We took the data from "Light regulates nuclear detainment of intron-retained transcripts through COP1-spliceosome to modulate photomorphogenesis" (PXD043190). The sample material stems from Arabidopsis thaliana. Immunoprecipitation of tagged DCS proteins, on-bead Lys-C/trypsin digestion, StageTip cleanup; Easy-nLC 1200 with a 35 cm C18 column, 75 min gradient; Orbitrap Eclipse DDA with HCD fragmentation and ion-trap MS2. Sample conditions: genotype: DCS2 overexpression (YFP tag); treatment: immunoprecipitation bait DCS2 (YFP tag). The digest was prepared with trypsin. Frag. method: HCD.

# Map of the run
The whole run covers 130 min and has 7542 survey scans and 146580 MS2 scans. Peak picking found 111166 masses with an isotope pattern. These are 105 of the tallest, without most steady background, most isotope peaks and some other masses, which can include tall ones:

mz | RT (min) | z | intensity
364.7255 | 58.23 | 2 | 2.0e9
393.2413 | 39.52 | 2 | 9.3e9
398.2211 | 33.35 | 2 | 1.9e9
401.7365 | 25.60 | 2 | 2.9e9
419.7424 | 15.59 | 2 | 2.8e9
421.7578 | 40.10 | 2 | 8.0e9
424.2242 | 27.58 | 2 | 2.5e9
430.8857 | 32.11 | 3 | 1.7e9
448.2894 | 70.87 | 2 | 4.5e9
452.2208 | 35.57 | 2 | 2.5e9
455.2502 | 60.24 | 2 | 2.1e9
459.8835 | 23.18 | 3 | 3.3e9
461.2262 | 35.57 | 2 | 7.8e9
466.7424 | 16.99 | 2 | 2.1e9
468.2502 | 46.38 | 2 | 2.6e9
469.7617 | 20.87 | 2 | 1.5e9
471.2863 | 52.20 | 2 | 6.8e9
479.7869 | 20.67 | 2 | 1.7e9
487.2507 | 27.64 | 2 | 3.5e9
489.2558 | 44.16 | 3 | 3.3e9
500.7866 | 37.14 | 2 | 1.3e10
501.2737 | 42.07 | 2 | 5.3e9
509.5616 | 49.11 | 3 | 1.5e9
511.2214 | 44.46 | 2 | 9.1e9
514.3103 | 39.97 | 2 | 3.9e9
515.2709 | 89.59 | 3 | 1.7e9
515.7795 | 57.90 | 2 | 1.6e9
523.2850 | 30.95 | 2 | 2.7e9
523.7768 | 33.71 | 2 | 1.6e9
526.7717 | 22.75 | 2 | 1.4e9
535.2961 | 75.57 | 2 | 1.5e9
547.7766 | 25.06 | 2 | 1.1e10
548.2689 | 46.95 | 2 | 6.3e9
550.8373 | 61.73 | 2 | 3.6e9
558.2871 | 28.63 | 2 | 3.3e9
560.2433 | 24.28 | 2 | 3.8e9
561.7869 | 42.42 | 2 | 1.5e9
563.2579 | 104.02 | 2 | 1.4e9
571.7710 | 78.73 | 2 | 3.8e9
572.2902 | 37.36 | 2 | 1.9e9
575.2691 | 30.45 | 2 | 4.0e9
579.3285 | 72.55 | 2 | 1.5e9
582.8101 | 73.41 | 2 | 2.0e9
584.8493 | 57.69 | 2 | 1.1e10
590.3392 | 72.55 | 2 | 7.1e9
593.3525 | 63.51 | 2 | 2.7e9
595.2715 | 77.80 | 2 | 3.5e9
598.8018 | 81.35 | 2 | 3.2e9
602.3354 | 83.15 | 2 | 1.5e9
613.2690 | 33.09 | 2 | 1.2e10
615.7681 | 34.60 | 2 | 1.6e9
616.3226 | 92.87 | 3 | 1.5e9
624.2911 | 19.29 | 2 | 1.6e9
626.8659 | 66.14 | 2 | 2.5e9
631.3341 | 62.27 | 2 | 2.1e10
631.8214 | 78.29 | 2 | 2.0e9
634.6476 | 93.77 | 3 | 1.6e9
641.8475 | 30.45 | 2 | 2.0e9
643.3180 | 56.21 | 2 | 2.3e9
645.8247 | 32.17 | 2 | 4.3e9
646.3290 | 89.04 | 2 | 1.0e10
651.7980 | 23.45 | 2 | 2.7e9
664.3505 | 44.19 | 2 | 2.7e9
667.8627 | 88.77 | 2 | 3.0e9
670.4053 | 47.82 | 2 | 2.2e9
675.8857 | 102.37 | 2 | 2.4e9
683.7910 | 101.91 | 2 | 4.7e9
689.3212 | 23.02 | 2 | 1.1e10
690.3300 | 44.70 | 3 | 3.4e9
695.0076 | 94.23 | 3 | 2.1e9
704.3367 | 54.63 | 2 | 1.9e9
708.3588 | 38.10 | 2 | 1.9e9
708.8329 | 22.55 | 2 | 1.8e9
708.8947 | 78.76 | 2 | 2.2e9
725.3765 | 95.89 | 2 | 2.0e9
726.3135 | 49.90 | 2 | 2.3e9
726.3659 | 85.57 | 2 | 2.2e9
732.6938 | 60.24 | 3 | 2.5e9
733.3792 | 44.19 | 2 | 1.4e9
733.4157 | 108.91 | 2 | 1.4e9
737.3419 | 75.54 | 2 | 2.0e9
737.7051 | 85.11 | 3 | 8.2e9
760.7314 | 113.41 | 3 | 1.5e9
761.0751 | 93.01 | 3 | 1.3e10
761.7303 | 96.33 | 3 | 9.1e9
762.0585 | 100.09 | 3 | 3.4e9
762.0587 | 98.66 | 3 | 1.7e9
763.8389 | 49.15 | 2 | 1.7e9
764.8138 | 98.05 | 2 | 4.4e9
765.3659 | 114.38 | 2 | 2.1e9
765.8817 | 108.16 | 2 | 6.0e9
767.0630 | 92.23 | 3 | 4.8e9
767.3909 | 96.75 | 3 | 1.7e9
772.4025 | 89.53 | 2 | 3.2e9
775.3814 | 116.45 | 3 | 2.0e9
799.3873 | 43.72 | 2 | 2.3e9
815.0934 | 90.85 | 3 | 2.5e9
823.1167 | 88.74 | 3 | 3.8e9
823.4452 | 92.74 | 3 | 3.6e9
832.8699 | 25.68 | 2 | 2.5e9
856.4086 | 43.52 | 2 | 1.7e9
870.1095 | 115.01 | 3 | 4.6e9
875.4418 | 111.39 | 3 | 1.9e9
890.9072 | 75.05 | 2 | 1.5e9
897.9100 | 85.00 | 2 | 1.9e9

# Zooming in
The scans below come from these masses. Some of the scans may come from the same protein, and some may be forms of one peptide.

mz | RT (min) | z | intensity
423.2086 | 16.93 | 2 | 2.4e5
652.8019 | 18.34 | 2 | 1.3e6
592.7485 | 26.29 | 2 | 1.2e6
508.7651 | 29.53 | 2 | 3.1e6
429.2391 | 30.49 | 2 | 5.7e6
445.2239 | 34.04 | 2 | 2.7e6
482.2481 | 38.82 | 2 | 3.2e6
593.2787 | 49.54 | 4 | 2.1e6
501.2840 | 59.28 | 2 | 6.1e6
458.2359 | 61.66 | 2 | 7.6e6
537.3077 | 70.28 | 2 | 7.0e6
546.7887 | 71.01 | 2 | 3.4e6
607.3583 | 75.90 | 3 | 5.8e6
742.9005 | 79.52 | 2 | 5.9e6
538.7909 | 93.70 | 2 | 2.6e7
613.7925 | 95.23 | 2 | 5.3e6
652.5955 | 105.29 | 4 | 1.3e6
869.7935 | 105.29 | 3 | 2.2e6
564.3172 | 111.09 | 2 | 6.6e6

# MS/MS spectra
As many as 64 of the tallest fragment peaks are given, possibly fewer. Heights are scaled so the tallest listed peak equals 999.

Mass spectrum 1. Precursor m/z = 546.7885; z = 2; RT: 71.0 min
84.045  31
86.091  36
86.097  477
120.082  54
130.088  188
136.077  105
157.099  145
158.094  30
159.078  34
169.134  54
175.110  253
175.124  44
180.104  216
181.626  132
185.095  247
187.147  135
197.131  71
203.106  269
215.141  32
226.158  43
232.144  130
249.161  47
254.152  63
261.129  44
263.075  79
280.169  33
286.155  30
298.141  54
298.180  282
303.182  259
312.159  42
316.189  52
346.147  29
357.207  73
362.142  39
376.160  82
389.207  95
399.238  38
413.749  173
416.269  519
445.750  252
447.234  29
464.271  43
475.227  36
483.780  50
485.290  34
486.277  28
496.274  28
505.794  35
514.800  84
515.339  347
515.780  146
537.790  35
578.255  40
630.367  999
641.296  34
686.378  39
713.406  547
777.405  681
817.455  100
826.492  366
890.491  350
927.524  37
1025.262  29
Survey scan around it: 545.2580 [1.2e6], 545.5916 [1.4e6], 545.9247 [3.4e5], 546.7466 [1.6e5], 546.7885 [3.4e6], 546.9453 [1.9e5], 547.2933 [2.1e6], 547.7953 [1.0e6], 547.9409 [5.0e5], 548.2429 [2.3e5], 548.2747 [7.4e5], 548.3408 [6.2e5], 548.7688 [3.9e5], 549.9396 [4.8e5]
Top candidate: TTLM(ox)DVLAGR
Conf.: 99%
Protein: ABC transporter G family member 36 (ABCG36, Q9XIE2) (or a close relative)
Fragment matches:
630.367	y6
777.405	y7
713.406	y7-CH4SO
416.269	y4
86.097	immonium L/I
826.492	y8-CH4SO
890.491	y8
515.339	y5
298.180	b3-H2O
203.106	b2
303.182	y3
175.110	a2
445.750	y8^2
185.095	b2-H2O
413.749	y8-CH4SO^2
187.147	internal-TL-CO
232.144	y2
389.207	y7^2
514.800	prec-CH4SO^2
376.160	internal-LM(ox)D
263.075	internal-M(ox)D
357.207	y7-CH4SO^2
197.131	internal-TL-H2O
316.189	b3
261.129	internal-LM(ox)
175.124	y1
464.271	y9-CH4SO^2
578.255	b5
362.142	internal-M(ox)DV
399.238	y4-NH3
475.227	internal-LM(ox)DV
537.790	prec-H2O^2
215.141	internal-TL
286.155	y3-NH3
158.094	y1-NH3
496.274	y9^2

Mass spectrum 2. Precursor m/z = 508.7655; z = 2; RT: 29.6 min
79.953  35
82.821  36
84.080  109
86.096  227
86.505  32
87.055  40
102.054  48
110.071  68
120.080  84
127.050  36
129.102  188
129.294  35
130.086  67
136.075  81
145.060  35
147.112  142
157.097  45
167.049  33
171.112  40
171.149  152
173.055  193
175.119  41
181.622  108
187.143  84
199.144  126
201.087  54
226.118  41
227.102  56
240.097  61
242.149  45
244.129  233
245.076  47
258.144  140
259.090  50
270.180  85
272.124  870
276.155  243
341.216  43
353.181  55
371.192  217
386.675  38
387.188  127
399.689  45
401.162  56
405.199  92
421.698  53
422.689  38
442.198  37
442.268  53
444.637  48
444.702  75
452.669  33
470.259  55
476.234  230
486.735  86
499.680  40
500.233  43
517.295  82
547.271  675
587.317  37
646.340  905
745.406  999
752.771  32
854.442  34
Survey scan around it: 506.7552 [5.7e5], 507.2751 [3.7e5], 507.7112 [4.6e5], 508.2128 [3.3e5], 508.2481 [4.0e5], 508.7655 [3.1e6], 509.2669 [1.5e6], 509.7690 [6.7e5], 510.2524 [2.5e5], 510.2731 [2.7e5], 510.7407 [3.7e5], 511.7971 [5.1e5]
Top candidate: DGVVVAAEEK
Conf.: 99%
Protein: Protein CURVATURE THYLAKOID 1D, chloroplastic (CURT1D, Q8LDD3)
Fragment matches:
745.406	y7
646.340	y6
272.124	b3
547.271	y5
276.155	y2
244.129	a3
476.234	y4
371.192	b4
173.055	b2
129.102	y1-H2O
171.149	internal-VV-CO
147.112	y1
258.144	y2-H2O
387.188	y3-H2O
199.144	internal-VV
84.080	immonium K-NH3
405.199	y3
270.180	internal-VVA
130.086	y1-NH3
401.162	internal-AAEE
353.181	b4-H2O
470.259	b5
201.087	internal-AE
442.268	a5
259.090	internal-EE
102.054	immonium E
242.149	internal-VAA
157.097	internal-GV
341.216	internal-VVAA
171.112	internal-VA
145.060	a2

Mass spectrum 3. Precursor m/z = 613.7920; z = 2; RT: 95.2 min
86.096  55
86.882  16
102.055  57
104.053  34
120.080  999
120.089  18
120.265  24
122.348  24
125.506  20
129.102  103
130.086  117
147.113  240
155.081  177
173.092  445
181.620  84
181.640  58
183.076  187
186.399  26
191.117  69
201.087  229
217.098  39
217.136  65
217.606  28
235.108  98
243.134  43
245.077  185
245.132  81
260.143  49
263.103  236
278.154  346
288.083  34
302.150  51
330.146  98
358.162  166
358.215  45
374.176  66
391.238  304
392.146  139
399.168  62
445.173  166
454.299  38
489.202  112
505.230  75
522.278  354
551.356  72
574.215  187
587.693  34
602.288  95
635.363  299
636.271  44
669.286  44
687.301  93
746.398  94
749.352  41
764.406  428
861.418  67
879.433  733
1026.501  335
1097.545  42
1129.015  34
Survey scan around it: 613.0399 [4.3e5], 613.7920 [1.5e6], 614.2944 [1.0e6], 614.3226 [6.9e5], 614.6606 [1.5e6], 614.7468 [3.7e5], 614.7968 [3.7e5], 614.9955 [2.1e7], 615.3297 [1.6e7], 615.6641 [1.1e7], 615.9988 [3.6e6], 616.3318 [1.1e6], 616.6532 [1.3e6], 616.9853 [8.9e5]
Top candidate: EAFDELMLMK
Conf.: 99%
Protein: ABC transporter G family member 36 (ABCG36, Q9XIE2)
Fragment matches:
120.080	immonium F
879.433	y7
173.092	a2
764.406	y6
522.278	y4
278.154	y2
1026.501	y8
391.238	y3
635.363	y5
147.113	y1
263.103	internal-FD
201.087	b2
574.215	b5-H2O
183.076	b2-H2O
245.077	internal-DE
445.173	b4-H2O
358.162	internal-DEL
392.146	internal-FDE
130.086	y1-NH3
489.202	internal-DELM
129.102	y1-H2O
235.108	internal-FD-CO
330.146	b3-H2O
746.398	y6-H2O
687.301	b6-H2O
245.132	internal-LM
505.230	internal-FDEL
861.418	y7-H2O
374.176	internal-ELM
217.136	internal-LM-CO
102.055	a1
86.096	immonium L/I
260.143	y2-H2O
358.215	internal-LML
243.134	internal-EL
1097.545	y9
104.053	immonium M

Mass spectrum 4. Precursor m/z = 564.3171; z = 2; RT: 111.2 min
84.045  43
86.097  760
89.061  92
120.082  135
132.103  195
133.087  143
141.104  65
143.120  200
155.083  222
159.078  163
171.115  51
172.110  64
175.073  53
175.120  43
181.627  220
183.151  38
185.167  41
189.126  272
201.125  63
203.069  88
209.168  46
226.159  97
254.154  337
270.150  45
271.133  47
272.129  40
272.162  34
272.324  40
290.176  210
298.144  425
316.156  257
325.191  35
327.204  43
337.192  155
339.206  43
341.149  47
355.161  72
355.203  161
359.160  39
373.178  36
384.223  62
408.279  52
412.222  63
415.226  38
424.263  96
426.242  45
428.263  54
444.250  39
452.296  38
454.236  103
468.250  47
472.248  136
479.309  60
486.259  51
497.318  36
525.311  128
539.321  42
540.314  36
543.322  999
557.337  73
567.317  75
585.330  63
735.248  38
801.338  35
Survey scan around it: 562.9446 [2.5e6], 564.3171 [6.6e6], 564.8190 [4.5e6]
Top candidate: DSIVGLPGVTGL
Conf.: 99%
Protein: ABC transporter G family member 36 (ABCG36, Q9XIE2)
Fragment matches:
543.322	y6
86.097	immonium L/I
298.144	b3-H2O
254.154	internal-PGV
189.126	y2
316.156	b3
155.083	internal-PG
290.176	y3
132.103	y1
159.078	internal-TG
355.203	internal-PGVT
472.248	b5
525.311	y6-H2O
454.236	b5-H2O
203.069	b2
567.317	b6-H2O
557.337	a6
201.125	internal-SI
585.330	b6
428.263	y5-H2O
175.073	a2
171.115	y2-H2O
444.250	a5
415.226	b4
325.191	internal-GLPG
272.162	y3-H2O

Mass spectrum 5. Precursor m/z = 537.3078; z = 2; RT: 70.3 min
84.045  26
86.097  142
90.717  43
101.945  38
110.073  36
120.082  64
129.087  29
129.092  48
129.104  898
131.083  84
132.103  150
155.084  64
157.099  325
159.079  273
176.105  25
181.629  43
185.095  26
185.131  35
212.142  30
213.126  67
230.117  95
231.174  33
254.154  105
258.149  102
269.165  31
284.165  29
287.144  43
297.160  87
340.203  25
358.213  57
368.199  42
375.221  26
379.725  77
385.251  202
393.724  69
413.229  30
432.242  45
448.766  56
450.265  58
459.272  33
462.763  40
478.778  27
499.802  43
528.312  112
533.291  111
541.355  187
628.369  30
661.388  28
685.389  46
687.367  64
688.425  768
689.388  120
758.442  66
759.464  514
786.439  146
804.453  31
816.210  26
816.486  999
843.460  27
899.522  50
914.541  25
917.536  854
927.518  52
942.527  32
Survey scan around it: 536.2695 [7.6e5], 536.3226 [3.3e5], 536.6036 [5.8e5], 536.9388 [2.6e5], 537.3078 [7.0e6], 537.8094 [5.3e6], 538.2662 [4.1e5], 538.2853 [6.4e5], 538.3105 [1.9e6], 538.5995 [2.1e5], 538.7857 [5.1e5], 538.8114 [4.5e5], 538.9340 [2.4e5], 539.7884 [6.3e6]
Top candidate: GVTGAFRPGVL
Conf.: 99%
Protein: ABC transporter G family member 36 (ABCG36, Q9XIE2)
Fragment matches:
816.486	y8
129.104	a2
917.536	y9
688.425	y6
759.464	y7
157.099	b2
159.079	internal-TG
385.251	y4
541.355	y5
132.103	y1
786.439	b8
86.097	immonium L/I
689.388	b7
528.312	prec-H2O^2
254.154	internal-PGV
258.149	b3
230.117	internal-TGA
297.160	b4-H2O
131.083	internal-TG-CO
393.724	b8^2
758.442	a8
120.082	immonium F
155.084	internal-PG
450.265	y9-H2O^2
899.522	y9-H2O
432.242	internal-GAFR
499.802	y10-H2O^2
368.199	b5-H2O
462.763	b10-H2O^2
459.272	y9^2
231.174	y2
942.527	b10
413.229	b9-H2O^2
661.388	a7
843.460	b9
375.221	internal-AFR
914.541	a10

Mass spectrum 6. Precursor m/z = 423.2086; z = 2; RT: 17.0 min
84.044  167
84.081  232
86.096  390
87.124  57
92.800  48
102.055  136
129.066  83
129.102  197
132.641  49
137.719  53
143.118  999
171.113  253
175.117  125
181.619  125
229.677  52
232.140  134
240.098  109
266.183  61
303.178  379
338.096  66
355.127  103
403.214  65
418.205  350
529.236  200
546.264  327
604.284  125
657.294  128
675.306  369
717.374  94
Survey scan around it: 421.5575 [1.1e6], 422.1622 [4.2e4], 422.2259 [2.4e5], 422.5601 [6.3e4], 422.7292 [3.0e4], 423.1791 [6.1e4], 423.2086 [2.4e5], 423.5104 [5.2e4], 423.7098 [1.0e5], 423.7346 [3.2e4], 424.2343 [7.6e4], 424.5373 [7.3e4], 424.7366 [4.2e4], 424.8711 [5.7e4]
Top candidate: GLEQDAGR
Conf.: 98%
Protein: Kinesin-like protein KIN-14A (KIN14A, Q9LX99)
Fragment matches:
143.118	a2
86.096	immonium L/I
303.178	y3
675.306	y6
418.205	y4
546.264	y5
171.113	b2
529.236	y5-NH3
84.044	immonium E-H2O
102.055	immonium E
232.140	y2
657.294	y6-H2O
175.117	y1
129.066	internal-AG

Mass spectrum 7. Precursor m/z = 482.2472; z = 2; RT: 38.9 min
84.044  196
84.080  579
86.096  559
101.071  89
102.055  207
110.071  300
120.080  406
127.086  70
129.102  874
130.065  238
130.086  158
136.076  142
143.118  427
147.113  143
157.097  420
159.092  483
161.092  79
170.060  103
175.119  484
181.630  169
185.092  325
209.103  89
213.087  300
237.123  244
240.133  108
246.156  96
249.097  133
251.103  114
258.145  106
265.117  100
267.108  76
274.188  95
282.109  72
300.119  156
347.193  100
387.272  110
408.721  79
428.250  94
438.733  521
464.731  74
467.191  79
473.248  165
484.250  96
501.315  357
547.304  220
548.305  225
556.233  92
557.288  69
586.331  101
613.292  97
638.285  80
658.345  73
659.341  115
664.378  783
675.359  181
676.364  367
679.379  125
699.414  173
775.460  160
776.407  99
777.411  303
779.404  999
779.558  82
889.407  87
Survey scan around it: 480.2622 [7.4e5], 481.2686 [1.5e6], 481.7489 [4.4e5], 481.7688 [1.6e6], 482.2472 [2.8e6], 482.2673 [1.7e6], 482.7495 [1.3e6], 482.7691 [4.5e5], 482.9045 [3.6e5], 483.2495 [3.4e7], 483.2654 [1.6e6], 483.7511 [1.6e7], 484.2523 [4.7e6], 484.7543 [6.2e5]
Top candidate: SPDYNLVR
Conf.: 99%
Protein: ABC transporter G family member 36 (ABCG36, Q9XIE2) (or a close relative)
Fragment matches:
779.404	y6
664.378	y5
86.096	immonium L/I
438.733	y7^2
175.119	y1
157.097	a2
501.315	y4
185.092	b2
473.248	prec-H2O^2
300.119	b3
136.076	immonium Y
387.272	y3
274.188	y2
282.109	b3-H2O
Likely interfering peptide: GLKEEFEEHAEK/3 at m/z 482.57, with y1 147.113, y3 347.193, b4 428.250, y4 484.250, y5 613.292, y7 889.407

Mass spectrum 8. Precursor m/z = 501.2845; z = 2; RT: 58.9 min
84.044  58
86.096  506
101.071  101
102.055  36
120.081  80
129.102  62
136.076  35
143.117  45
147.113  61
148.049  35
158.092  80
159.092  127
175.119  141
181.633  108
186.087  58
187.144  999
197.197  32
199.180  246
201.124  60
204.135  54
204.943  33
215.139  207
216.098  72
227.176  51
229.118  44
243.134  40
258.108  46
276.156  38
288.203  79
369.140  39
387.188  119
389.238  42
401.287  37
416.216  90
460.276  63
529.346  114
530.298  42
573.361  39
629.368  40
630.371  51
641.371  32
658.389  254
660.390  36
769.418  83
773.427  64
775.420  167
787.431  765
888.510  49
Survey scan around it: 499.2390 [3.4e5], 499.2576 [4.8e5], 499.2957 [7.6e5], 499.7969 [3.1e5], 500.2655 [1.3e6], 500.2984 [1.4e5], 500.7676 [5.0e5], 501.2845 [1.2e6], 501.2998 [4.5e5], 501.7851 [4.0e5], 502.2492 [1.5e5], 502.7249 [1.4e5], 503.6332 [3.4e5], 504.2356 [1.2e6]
Top candidate: TLEEQLLR
Conf.: 99%
Protein: Plastoglobule-localized metallopeptidase 48, chloroplastic (PGM48, Q9LSC4)
Fragment matches:
187.144	a2
787.431	y6
86.096	immonium L/I
658.389	y5
215.139	b2
175.119	y1
529.346	y4
101.071	immonium Q
769.418	y6-H2O
158.092	y1-NH3
288.203	y2
84.044	immonium E-H2O
258.108	internal-EQ
243.134	internal-LE
401.287	y3
102.055	immonium E
Likely interfering peptide: LIDSIAIEK/2 at m/z 501.30, with y1 147.113, b2 227.176, y2 276.156, y3 389.238, y4 460.276, y5 573.361, y6 660.390, y7 775.420, y8 888.510

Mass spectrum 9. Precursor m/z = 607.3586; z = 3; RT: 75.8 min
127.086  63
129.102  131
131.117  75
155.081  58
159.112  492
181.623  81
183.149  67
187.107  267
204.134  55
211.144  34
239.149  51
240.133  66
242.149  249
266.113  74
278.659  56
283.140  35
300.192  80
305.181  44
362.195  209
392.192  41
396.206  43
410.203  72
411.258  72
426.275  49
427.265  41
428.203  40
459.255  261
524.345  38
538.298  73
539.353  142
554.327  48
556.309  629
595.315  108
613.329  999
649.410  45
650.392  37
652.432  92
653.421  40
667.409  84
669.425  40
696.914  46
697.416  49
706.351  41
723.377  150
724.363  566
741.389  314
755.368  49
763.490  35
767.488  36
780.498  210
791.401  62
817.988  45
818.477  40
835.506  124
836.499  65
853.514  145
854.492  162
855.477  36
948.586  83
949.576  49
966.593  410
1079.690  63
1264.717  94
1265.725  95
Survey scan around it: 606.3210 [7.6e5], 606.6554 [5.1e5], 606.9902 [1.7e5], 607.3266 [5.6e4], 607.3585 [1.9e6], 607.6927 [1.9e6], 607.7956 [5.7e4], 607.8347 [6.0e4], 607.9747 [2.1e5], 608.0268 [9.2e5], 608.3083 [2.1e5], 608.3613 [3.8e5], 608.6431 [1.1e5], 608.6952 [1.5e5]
Top candidate: SVLQKPISLIQGPPGTGK
Conf.: 99%
Protein: Regulator of nonsense transcripts 1 homolog (UPF1, Q9FJR0)
Fragment matches:
613.329	y7
556.309	y6
724.363	y8-NH3
159.112	a2
966.593	b9
741.389	y8
187.107	b2
459.255	y5
242.149	internal-LQ
362.195	y8-H2O^2
723.377	y8-H2O
853.514	b8
129.102	y1-H2O
835.506	b8-H2O
595.315	y7-H2O
1265.725	y13+i
1264.717	y13
948.586	b9-H2O
300.192	b3
538.298	y6-H2O
410.203	internal-PPGTG
411.258	internal-PISL
183.149	internal-PI-CO
127.086	internal-GP-CO
1079.690	b10
155.081	internal-GP
278.659	y6^2
204.134	y2
949.576	b9-NH3
697.416	y14^2+i
696.914	y14^2
305.181	y3
427.265	b8^2
524.345	internal-PISLI
283.140	internal-QGP
211.144	internal-PI

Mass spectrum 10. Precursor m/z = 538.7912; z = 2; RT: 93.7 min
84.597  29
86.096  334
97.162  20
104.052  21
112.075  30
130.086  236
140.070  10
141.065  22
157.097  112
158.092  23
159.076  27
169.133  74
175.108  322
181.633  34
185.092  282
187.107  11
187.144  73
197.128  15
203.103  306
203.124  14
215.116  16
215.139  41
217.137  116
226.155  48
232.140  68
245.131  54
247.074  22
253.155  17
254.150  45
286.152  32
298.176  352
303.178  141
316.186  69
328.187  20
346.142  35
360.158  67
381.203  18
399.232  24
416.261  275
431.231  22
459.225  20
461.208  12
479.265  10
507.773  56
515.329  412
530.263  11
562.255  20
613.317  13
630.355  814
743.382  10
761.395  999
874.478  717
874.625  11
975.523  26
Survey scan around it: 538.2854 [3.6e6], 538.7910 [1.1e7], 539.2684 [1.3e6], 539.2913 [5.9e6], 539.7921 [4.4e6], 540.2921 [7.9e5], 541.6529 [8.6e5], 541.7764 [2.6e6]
Against scan 1, this peptide measures about 15.99 Da lighter. The peaks in common include scan 1's b2, b3, y2, y3, y4, y5 and y6. Moved by the same mass, divided by the ion's charge: scan 1's b5 to 562.255, y7 to 761.395, y7^2 to 381.203, y8 to 874.478.
Top candidate: TTLMDVLAGR
Conf.: 99%
Protein: ABC transporter G family member 36 (ABCG36, Q9XIE2) (or a close relative)
Fragment matches:
761.395	y7
630.355	y6
874.478	y8
515.329	y5
298.176	b3-H2O
86.096	immonium L/I
175.108	a2
203.103	b2
185.092	b2-H2O
416.261	y4
303.178	y3
217.137	internal-LM-CO
187.144	internal-TL-CO
316.186	b3
232.140	y2
360.158	internal-LMD
245.131	internal-LM
215.139	internal-TL
346.142	internal-MDV
286.152	y3-NH3
975.523	y9
399.232	y4-NH3
158.092	y1-NH3
247.074	internal-MD
104.052	immonium M
459.225	internal-LMDV
562.255	b5
328.187	internal-DVL
381.203	y7^2
215.116	y2-NH3
197.128	internal-TL-H2O
461.208	internal-TLMD
479.265	y9-H2O^2
743.382	y7-H2O

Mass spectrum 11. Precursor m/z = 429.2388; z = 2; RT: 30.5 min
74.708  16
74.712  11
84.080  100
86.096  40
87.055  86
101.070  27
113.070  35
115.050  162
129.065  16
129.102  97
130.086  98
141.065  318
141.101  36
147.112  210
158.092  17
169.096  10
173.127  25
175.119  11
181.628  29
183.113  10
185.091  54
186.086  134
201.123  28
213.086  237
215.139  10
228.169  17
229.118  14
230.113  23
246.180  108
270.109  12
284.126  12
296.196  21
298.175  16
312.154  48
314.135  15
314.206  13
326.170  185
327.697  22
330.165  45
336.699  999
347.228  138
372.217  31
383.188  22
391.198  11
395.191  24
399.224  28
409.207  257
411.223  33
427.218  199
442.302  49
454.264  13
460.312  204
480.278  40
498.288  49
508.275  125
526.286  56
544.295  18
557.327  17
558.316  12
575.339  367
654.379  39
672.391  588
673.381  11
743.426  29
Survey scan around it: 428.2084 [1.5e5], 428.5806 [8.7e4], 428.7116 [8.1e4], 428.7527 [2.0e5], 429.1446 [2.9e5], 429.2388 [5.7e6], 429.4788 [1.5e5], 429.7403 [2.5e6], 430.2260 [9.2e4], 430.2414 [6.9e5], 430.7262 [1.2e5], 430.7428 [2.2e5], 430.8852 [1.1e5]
Top candidate: GGAPDLTVK
Conf.: 99%
Protein: ABC transporter G family member 36 (ABCG36, Q9XIE2)
Fragment matches:
336.699	y6^2
672.391	y6
575.339	y5
213.086	internal-PD
147.112	y1
460.312	y4
427.218	internal-PDLT
326.170	internal-PDL
115.050	b2
347.228	y3
186.086	b3
246.180	y2
84.080	immonium K-NH3
130.086	y1-NH3
129.102	y1-H2O
87.055	a2
526.286	internal-PDLTV
185.091	internal-PD-CO
442.302	y4-H2O
312.154	internal-DLT-H2O
330.165	internal-DLT
86.096	immonium L/I
654.379	y6-H2O
141.101	internal-AP-CO
372.217	y7^2
743.426	y7
201.123	internal-TV
101.070	internal-GA-CO
173.127	internal-TV-CO
327.697	y6-H2O^2
296.196	internal-LTV-H2O
228.169	y2-H2O
158.092	a3
557.327	y5-H2O
129.065	internal-GA
229.118	internal-DL
314.206	internal-LTV
558.316	y5-NH3
169.096	internal-AP
215.139	internal-LT
183.113	internal-TV-H2O

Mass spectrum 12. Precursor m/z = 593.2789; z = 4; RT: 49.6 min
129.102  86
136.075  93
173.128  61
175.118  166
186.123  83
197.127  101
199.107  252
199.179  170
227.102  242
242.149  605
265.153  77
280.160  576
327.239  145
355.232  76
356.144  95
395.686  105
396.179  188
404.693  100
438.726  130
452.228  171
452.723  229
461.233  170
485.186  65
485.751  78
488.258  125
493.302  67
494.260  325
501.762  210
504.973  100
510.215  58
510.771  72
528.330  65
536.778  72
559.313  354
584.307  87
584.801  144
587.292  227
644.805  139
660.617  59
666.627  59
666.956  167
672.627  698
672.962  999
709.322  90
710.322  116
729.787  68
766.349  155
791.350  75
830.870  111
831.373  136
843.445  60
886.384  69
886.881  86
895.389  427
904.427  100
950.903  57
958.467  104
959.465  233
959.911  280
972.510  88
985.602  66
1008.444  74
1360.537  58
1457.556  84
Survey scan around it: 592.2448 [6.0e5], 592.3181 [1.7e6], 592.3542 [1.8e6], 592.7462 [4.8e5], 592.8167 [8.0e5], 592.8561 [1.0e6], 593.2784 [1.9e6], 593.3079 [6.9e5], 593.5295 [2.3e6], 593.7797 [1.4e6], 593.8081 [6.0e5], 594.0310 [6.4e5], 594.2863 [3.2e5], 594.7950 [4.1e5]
Top candidate: AGLLPEEENEDADQGKDPMRR
Conf.: 99%
Protein: ABC transporter G family member 36 (ABCG36, Q9XIE2)
Fragment matches:
672.962	y17^3+i
672.627	y17^3
242.149	b3
280.160	y4^2
895.389	y15^2
559.313	y4
494.260	y8^2
959.911	y16^2
199.107	internal-PE-CO
227.102	internal-PE
587.292	y10^2
175.118	y1
766.349	y13^2
327.239	a4
644.805	y11^2
831.373	y14^2+i
710.322	y18^3
830.870	y14^2
356.144	internal-PEE
709.322	y12^2
886.881	y15-NH3^2
186.123	internal-GK
485.751	y8-NH3^2
355.232	b4
1008.444	y17^2
886.384	y15-H2O^2
485.186	internal-PEEE
950.903	y16-H2O^2

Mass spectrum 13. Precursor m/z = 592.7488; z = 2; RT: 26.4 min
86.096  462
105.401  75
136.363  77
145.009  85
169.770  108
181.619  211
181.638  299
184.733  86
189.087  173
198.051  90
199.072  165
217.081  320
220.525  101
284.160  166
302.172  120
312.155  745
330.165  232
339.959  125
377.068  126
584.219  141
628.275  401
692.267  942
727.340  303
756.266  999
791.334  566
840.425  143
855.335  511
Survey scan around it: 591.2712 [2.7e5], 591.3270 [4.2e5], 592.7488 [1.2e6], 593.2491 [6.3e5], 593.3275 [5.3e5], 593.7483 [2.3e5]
Top candidate: DTIVGDDM(ox)M(ox)R
Conf.: 90%
Protein: ABC transporter G family member 36 (ABCG36, Q9XIE2) (or a close relative)
Fragment matches:
756.266	y6
692.267	y6-CH4SO
312.155	b3-H2O
791.334	y7-CH4SO
855.335	y7
86.096	immonium L/I
217.081	b2
330.165	b3
189.087	a2
199.072	b2-H2O
584.219	y4
302.172	a3

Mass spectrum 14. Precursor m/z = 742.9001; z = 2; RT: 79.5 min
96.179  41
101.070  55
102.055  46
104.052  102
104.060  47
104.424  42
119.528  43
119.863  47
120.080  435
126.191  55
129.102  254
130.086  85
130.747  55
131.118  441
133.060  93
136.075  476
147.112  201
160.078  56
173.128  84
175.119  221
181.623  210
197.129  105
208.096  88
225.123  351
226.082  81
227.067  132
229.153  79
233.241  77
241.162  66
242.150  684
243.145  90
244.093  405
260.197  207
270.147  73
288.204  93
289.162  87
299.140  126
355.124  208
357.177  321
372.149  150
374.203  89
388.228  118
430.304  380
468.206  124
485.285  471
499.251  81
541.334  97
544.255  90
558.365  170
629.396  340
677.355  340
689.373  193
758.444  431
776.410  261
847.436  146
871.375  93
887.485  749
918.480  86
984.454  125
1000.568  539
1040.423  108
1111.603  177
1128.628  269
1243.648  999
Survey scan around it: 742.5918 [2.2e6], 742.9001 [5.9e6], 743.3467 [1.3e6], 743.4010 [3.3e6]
Top candidate: IQDQLEEAQGLLK
Conf.: 99%
Protein: Golgin candidate 1 (GC1, Q8S8N9)
Fragment matches:
1243.648	y11
887.485	y8
242.150	b2
1000.568	y9
758.444	y7
244.093	internal-QD
430.304	y4
225.123	b2-NH3
677.355	y12-H2O^2
629.396	y6
357.177	b3
1128.628	y10
129.102	y1-H2O
260.197	y2
147.112	y1
1111.603	y10-NH3
558.365	y5
372.149	internal-QDQ
468.206	b4-NH3
541.334	y5-NH3
130.086	y1-NH3
101.070	immonium Q
102.055	immonium E

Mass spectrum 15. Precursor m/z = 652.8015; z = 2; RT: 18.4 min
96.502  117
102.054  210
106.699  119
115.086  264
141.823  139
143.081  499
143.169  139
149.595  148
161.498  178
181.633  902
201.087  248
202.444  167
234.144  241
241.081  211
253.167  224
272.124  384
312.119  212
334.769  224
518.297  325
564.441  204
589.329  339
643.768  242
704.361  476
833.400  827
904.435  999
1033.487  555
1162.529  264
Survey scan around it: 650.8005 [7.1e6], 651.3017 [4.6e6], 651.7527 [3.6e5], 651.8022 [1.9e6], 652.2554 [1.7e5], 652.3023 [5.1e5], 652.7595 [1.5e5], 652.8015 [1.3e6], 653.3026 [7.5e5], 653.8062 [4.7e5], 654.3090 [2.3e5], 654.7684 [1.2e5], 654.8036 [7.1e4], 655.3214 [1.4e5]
Top candidate: AAEEAEDAGQVSK
Conf.: 99%
Protein: Kinesin-like protein KIN-14A (KIN14A, Q9LX99)
Fragment matches:
904.435	y9
833.400	y8
1033.487	y10
143.081	b2
704.361	y7
272.124	b3
589.329	y6
518.297	y5
115.086	a2
1162.529	y11
201.087	internal-AE
234.144	y2
102.054	immonium E

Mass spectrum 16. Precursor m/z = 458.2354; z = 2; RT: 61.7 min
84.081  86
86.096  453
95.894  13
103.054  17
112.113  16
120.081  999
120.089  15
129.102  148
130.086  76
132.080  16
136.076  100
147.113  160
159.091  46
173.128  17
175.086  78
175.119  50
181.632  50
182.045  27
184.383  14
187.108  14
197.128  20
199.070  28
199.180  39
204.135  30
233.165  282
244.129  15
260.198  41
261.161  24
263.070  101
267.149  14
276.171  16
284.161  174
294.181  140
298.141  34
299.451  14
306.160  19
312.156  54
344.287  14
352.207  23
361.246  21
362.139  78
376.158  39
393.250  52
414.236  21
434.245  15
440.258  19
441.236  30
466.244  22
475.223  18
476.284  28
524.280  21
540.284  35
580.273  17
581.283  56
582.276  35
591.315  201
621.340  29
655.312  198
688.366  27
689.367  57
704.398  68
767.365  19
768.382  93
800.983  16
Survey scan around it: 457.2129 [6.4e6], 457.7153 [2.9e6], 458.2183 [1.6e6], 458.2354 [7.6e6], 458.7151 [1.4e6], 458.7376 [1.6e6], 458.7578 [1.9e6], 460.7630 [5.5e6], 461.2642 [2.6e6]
Top candidate: FIDM(ox)VFK
Conf.: 99%
Protein: ABC transporter G family member 36 (ABCG36, Q9XIE2) (or a close relative)
Fragment matches:
120.081	immonium F
86.096	immonium L/I
233.165	a2
591.315	y5-CH4SO
655.312	y5
147.113	y1
129.102	y1-H2O
294.181	y2
263.070	internal-DM(ox)
84.081	immonium K-NH3
362.139	internal-DM(ox)V
130.086	y1-NH3
704.398	y6-CH4SO
393.250	y3
540.284	y4
476.284	y4-CH4SO
261.161	b2
475.223	internal-IDM(ox)V
276.171	y2-H2O

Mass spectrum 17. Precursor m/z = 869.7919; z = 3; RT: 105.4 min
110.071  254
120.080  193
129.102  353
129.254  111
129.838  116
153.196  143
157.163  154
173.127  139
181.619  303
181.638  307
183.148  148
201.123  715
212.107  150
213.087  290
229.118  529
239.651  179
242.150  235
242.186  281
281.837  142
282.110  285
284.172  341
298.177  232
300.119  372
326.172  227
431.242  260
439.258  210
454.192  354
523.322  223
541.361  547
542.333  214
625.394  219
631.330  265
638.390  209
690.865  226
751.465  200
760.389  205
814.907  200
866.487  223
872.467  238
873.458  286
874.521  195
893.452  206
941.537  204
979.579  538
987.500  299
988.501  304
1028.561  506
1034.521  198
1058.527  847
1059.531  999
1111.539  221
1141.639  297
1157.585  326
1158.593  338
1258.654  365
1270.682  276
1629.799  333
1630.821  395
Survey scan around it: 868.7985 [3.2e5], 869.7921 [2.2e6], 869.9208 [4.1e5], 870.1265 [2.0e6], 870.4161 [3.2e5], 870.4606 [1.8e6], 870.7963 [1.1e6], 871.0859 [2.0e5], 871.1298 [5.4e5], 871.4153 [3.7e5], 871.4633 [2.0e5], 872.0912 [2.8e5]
Top candidate: EVLKAPLDLPDSATVADLQEAFHK
Conf.: 99%
Protein: Very-long-chain enoyl-CoA reductase (ECR, Q9M2U2)
Fragment matches:
1059.531	y9+i
1058.527	y9
201.123	a2
979.579	b9
229.118	b2
300.119	internal-PDS
1258.654	y11
129.102	y1-H2O
284.172	y2
1158.593	y10+i
1157.585	y10
988.501	y8+i
987.500	y8
282.110	internal-PDS-H2O
631.330	y5
431.242	y3
110.071	immonium H
872.467	y7
326.172	internal-PLD
866.487	b8
523.322	b5-H2O
439.258	internal-PLDL
638.390	b6
814.907	y15^2
751.465	b7
120.080	immonium F

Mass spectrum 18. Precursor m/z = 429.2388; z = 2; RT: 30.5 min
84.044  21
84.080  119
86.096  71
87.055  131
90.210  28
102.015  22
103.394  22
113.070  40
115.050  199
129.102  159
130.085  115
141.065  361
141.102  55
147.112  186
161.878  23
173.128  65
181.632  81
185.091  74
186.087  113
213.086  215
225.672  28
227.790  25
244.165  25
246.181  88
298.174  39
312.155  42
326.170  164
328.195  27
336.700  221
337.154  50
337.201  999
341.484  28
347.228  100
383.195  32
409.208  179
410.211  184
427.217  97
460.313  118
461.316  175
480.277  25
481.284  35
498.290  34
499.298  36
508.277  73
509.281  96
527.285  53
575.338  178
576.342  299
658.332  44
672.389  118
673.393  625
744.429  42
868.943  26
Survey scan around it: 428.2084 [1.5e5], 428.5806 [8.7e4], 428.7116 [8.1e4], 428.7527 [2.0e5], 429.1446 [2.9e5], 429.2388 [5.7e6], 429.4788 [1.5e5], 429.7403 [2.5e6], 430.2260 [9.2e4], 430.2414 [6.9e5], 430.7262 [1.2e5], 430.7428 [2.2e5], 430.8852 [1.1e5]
Same precursor as scan 11 and at about the same time. The peaks in common include that scan's b3, y1, y2, y3, y4, y5, y6 and y6^2.
Top candidate: GGAPDLTVK
Conf.: 99%
Protein: ABC transporter G family member 36 (ABCG36, Q9XIE2)
Fragment matches:
336.700	y6^2
115.050	b2
147.112	y1
575.338	y5
326.170	internal-PDL
129.102	y1-H2O
87.055	a2
84.080	immonium K-NH3
672.389	y6
460.313	y4
130.085	y1-NH3
186.087	b3
347.228	y3
427.217	internal-PDLT
246.181	y2
86.096	immonium L/I

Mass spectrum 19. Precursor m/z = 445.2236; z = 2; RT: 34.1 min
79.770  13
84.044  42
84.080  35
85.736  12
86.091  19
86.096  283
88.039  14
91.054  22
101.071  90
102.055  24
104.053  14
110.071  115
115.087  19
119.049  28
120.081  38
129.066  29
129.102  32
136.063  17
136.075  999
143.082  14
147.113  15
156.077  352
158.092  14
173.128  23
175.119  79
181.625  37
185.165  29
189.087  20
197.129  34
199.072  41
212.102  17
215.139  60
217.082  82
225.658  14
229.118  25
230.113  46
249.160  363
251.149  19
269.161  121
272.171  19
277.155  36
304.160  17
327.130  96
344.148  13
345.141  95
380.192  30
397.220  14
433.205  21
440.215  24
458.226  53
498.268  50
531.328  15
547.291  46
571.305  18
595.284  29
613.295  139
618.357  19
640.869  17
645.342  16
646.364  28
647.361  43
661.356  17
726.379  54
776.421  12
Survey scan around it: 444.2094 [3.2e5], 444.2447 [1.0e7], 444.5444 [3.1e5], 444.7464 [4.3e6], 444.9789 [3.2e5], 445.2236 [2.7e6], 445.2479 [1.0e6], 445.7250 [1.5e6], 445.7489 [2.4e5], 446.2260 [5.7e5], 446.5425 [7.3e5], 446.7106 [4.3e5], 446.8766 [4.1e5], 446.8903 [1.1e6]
Top candidate: YLDTQIH
Conf.: 99%
Protein: Kinesin-like protein KIN-14A (KIN14A, Q9LX99)
Fragment matches:
136.075	immonium Y
249.160	a2
156.077	y1
86.096	immonium L/I
613.295	y5
269.161	y2
110.071	immonium H
327.130	internal-DTQ-H2O
345.141	internal-DTQ
101.071	immonium Q
217.082	internal-DT
726.379	y6
458.226	internal-LDTQ
498.268	y4
230.113	internal-TQ
84.044	immonium Q-NH3
199.072	internal-DT-H2O
277.155	b2
380.192	y3-NH3
595.284	y5-H2O
229.118	internal-LD
189.087	internal-DT-CO
251.149	y2-H2O
212.102	internal-TQ-H2O
397.220	y3
88.039	immonium D

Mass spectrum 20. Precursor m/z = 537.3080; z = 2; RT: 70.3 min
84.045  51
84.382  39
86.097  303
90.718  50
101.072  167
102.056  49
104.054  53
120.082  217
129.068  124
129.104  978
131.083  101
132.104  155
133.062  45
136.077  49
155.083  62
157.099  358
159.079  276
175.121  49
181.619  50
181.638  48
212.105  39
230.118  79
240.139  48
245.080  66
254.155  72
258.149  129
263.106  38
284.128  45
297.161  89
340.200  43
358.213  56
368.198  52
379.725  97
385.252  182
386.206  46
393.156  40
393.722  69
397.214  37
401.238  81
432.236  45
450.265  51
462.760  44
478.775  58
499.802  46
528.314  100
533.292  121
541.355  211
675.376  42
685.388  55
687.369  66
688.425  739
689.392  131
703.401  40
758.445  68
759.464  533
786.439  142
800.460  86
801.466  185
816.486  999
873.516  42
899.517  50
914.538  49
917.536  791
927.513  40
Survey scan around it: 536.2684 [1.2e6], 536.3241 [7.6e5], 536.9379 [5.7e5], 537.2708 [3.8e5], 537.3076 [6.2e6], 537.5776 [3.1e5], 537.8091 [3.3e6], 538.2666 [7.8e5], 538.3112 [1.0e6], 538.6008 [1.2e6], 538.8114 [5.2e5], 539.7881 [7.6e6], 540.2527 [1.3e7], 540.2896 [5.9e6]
Same precursor as scan 5 and at about the same time. The peaks in common include scan 5's b8^2, y1, y4, y5, y6, y7, y8 and y9.
Top candidate: GVTGAFRPGVL
Conf.: 99%
Protein: ABC transporter G family member 36 (ABCG36, Q9XIE2)
Fragment matches:
816.486	y8
129.104	a2
917.536	y9
688.425	y6
759.464	y7
157.099	b2
86.097	immonium L/I
159.079	internal-TG
120.082	immonium F
541.355	y5
385.252	y4
101.072	internal-GA-CO
132.104	y1
786.439	b8
258.149	b3
129.068	internal-GA
131.083	internal-TG-CO
528.314	prec-H2O^2
297.161	b4-H2O
401.238	internal-FRP
230.118	internal-TGA
254.155	internal-PGV
393.722	b8^2
758.445	a8
155.083	internal-PG
358.213	a5
368.198	b5-H2O
450.265	y9-H2O^2
899.517	y9-H2O
240.139	b3-H2O
386.206	b5
499.802	y10-H2O^2
462.760	b10-H2O^2
212.105	internal-TGA-H2O

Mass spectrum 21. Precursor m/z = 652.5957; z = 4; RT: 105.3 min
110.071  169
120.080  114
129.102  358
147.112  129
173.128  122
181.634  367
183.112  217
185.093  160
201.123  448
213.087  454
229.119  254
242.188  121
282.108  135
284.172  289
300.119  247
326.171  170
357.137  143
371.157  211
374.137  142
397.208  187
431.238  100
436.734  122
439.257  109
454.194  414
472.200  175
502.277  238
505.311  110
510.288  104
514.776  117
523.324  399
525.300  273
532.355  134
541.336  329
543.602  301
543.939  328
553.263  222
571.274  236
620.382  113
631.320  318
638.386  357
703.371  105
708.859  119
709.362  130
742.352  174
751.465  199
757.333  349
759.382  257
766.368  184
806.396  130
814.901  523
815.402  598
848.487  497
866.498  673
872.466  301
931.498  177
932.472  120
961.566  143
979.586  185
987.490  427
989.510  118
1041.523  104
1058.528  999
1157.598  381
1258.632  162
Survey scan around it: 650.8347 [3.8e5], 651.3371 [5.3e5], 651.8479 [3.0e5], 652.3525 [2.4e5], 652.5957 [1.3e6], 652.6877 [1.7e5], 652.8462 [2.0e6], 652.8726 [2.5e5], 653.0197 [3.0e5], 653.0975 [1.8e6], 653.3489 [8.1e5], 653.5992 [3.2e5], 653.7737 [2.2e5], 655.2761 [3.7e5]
Same neutral mass as scan 17, at another charge and at about the same time. Shared peaks include scan 17's y3, y5, y7, y8, y9, y10, y11 and y15^2.
Top candidate: EVLKAPLDLPDSATVADLQEAFHK
Conf.: 99%
Protein: Very-long-chain enoyl-CoA reductase (ECR, Q9M2U2)
Fragment matches:
1058.528	y9
866.498	b8
815.402	y15^2+i
814.901	y15^2
848.487	b8-H2O
213.087	internal-PD
201.123	a2
987.490	y8
523.324	b5-H2O
1157.598	y10
129.102	y1-H2O
638.386	b6
541.336	b5
543.939	y15^3+i
631.320	y5
543.602	y15^3
872.466	y7
284.172	y2
759.382	y6
229.119	b2
300.119	internal-PDS
502.277	y4
571.274	internal-PDSATV
371.157	internal-PDSA
751.465	b7
397.208	internal-APLD
979.586	b9
766.368	y14^2
472.200	internal-PDSAT
742.352	y6-NH3
326.171	internal-PLD
110.071	immonium H
1258.632	y11
185.093	internal-PD-CO
961.566	b9-H2O
282.108	internal-PDS-H2O
709.362	y13^2+i
806.396	y15-NH3^2
147.112	y1
436.734	y7^2
242.188	internal-LK
708.859	y13^2
120.080	immonium F
620.382	b6-H2O
439.257	internal-PLDL
431.238	y3

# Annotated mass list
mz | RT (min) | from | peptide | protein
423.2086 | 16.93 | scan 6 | GLEQDAGR | KIN14A
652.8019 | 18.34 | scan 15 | AAEEAEDAGQVSK | KIN14A
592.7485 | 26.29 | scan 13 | DTIVGDDM(ox)M(ox)R | ABCG36 (or a close relative)
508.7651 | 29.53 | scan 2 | DGVVVAAEEK | CURT1D
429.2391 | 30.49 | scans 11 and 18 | GGAPDLTVK | ABCG36
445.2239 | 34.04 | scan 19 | YLDTQIH | KIN14A
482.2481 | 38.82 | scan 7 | SPDYNLVR | ABCG36 (or a close relative)
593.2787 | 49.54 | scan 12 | AGLLPEEENEDADQGKDPMRR | ABCG36
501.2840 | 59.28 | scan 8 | TLEEQLLR | PGM48
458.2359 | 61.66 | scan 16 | FIDM(ox)VFK | ABCG36 (or a close relative)
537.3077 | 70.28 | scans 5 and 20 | GVTGAFRPGVL | ABCG36
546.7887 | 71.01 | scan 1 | TTLM(ox)DVLAGR | ABCG36 (or a close relative)
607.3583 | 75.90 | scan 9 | SVLQKPISLIQGPPGTGK | UPF1
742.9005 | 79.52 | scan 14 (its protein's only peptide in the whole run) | IQDQLEEAQGLLK | GC1 (rests on one peptide)
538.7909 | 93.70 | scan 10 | TTLMDVLAGR | ABCG36 (or a close relative)
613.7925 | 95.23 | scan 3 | EAFDELMLMK | ABCG36
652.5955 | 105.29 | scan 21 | EVLKAPLDLPDSATVADLQEAFHK | ECR
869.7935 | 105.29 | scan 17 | EVLKAPLDLPDSATVADLQEAFHK | ECR
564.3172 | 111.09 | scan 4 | DSIVGLPGVTGL | ABCG36

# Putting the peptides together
- Scans 1, 3, 4, 5, 7, 10, 11, 12, 13, 16, 18 and 20: 9 peptides of ABC transporter G family member 36 (ABCG36, Q9XIE2). These scans cover residues 103-109, 332-341, 802-822, 897-907, 919-928, 1008-1019, 1084-1093, 1208-1215 and 1417-1425 of its 1469 residues. 4 of the peptides could also come from a close relative.
- Scans 6, 15 and 19: 3 peptides of Kinesin-like protein KIN-14A (KIN14A, Q9LX99). These scans cover residues 849-855, 878-885 and 1005-1017 of its 1273 residues.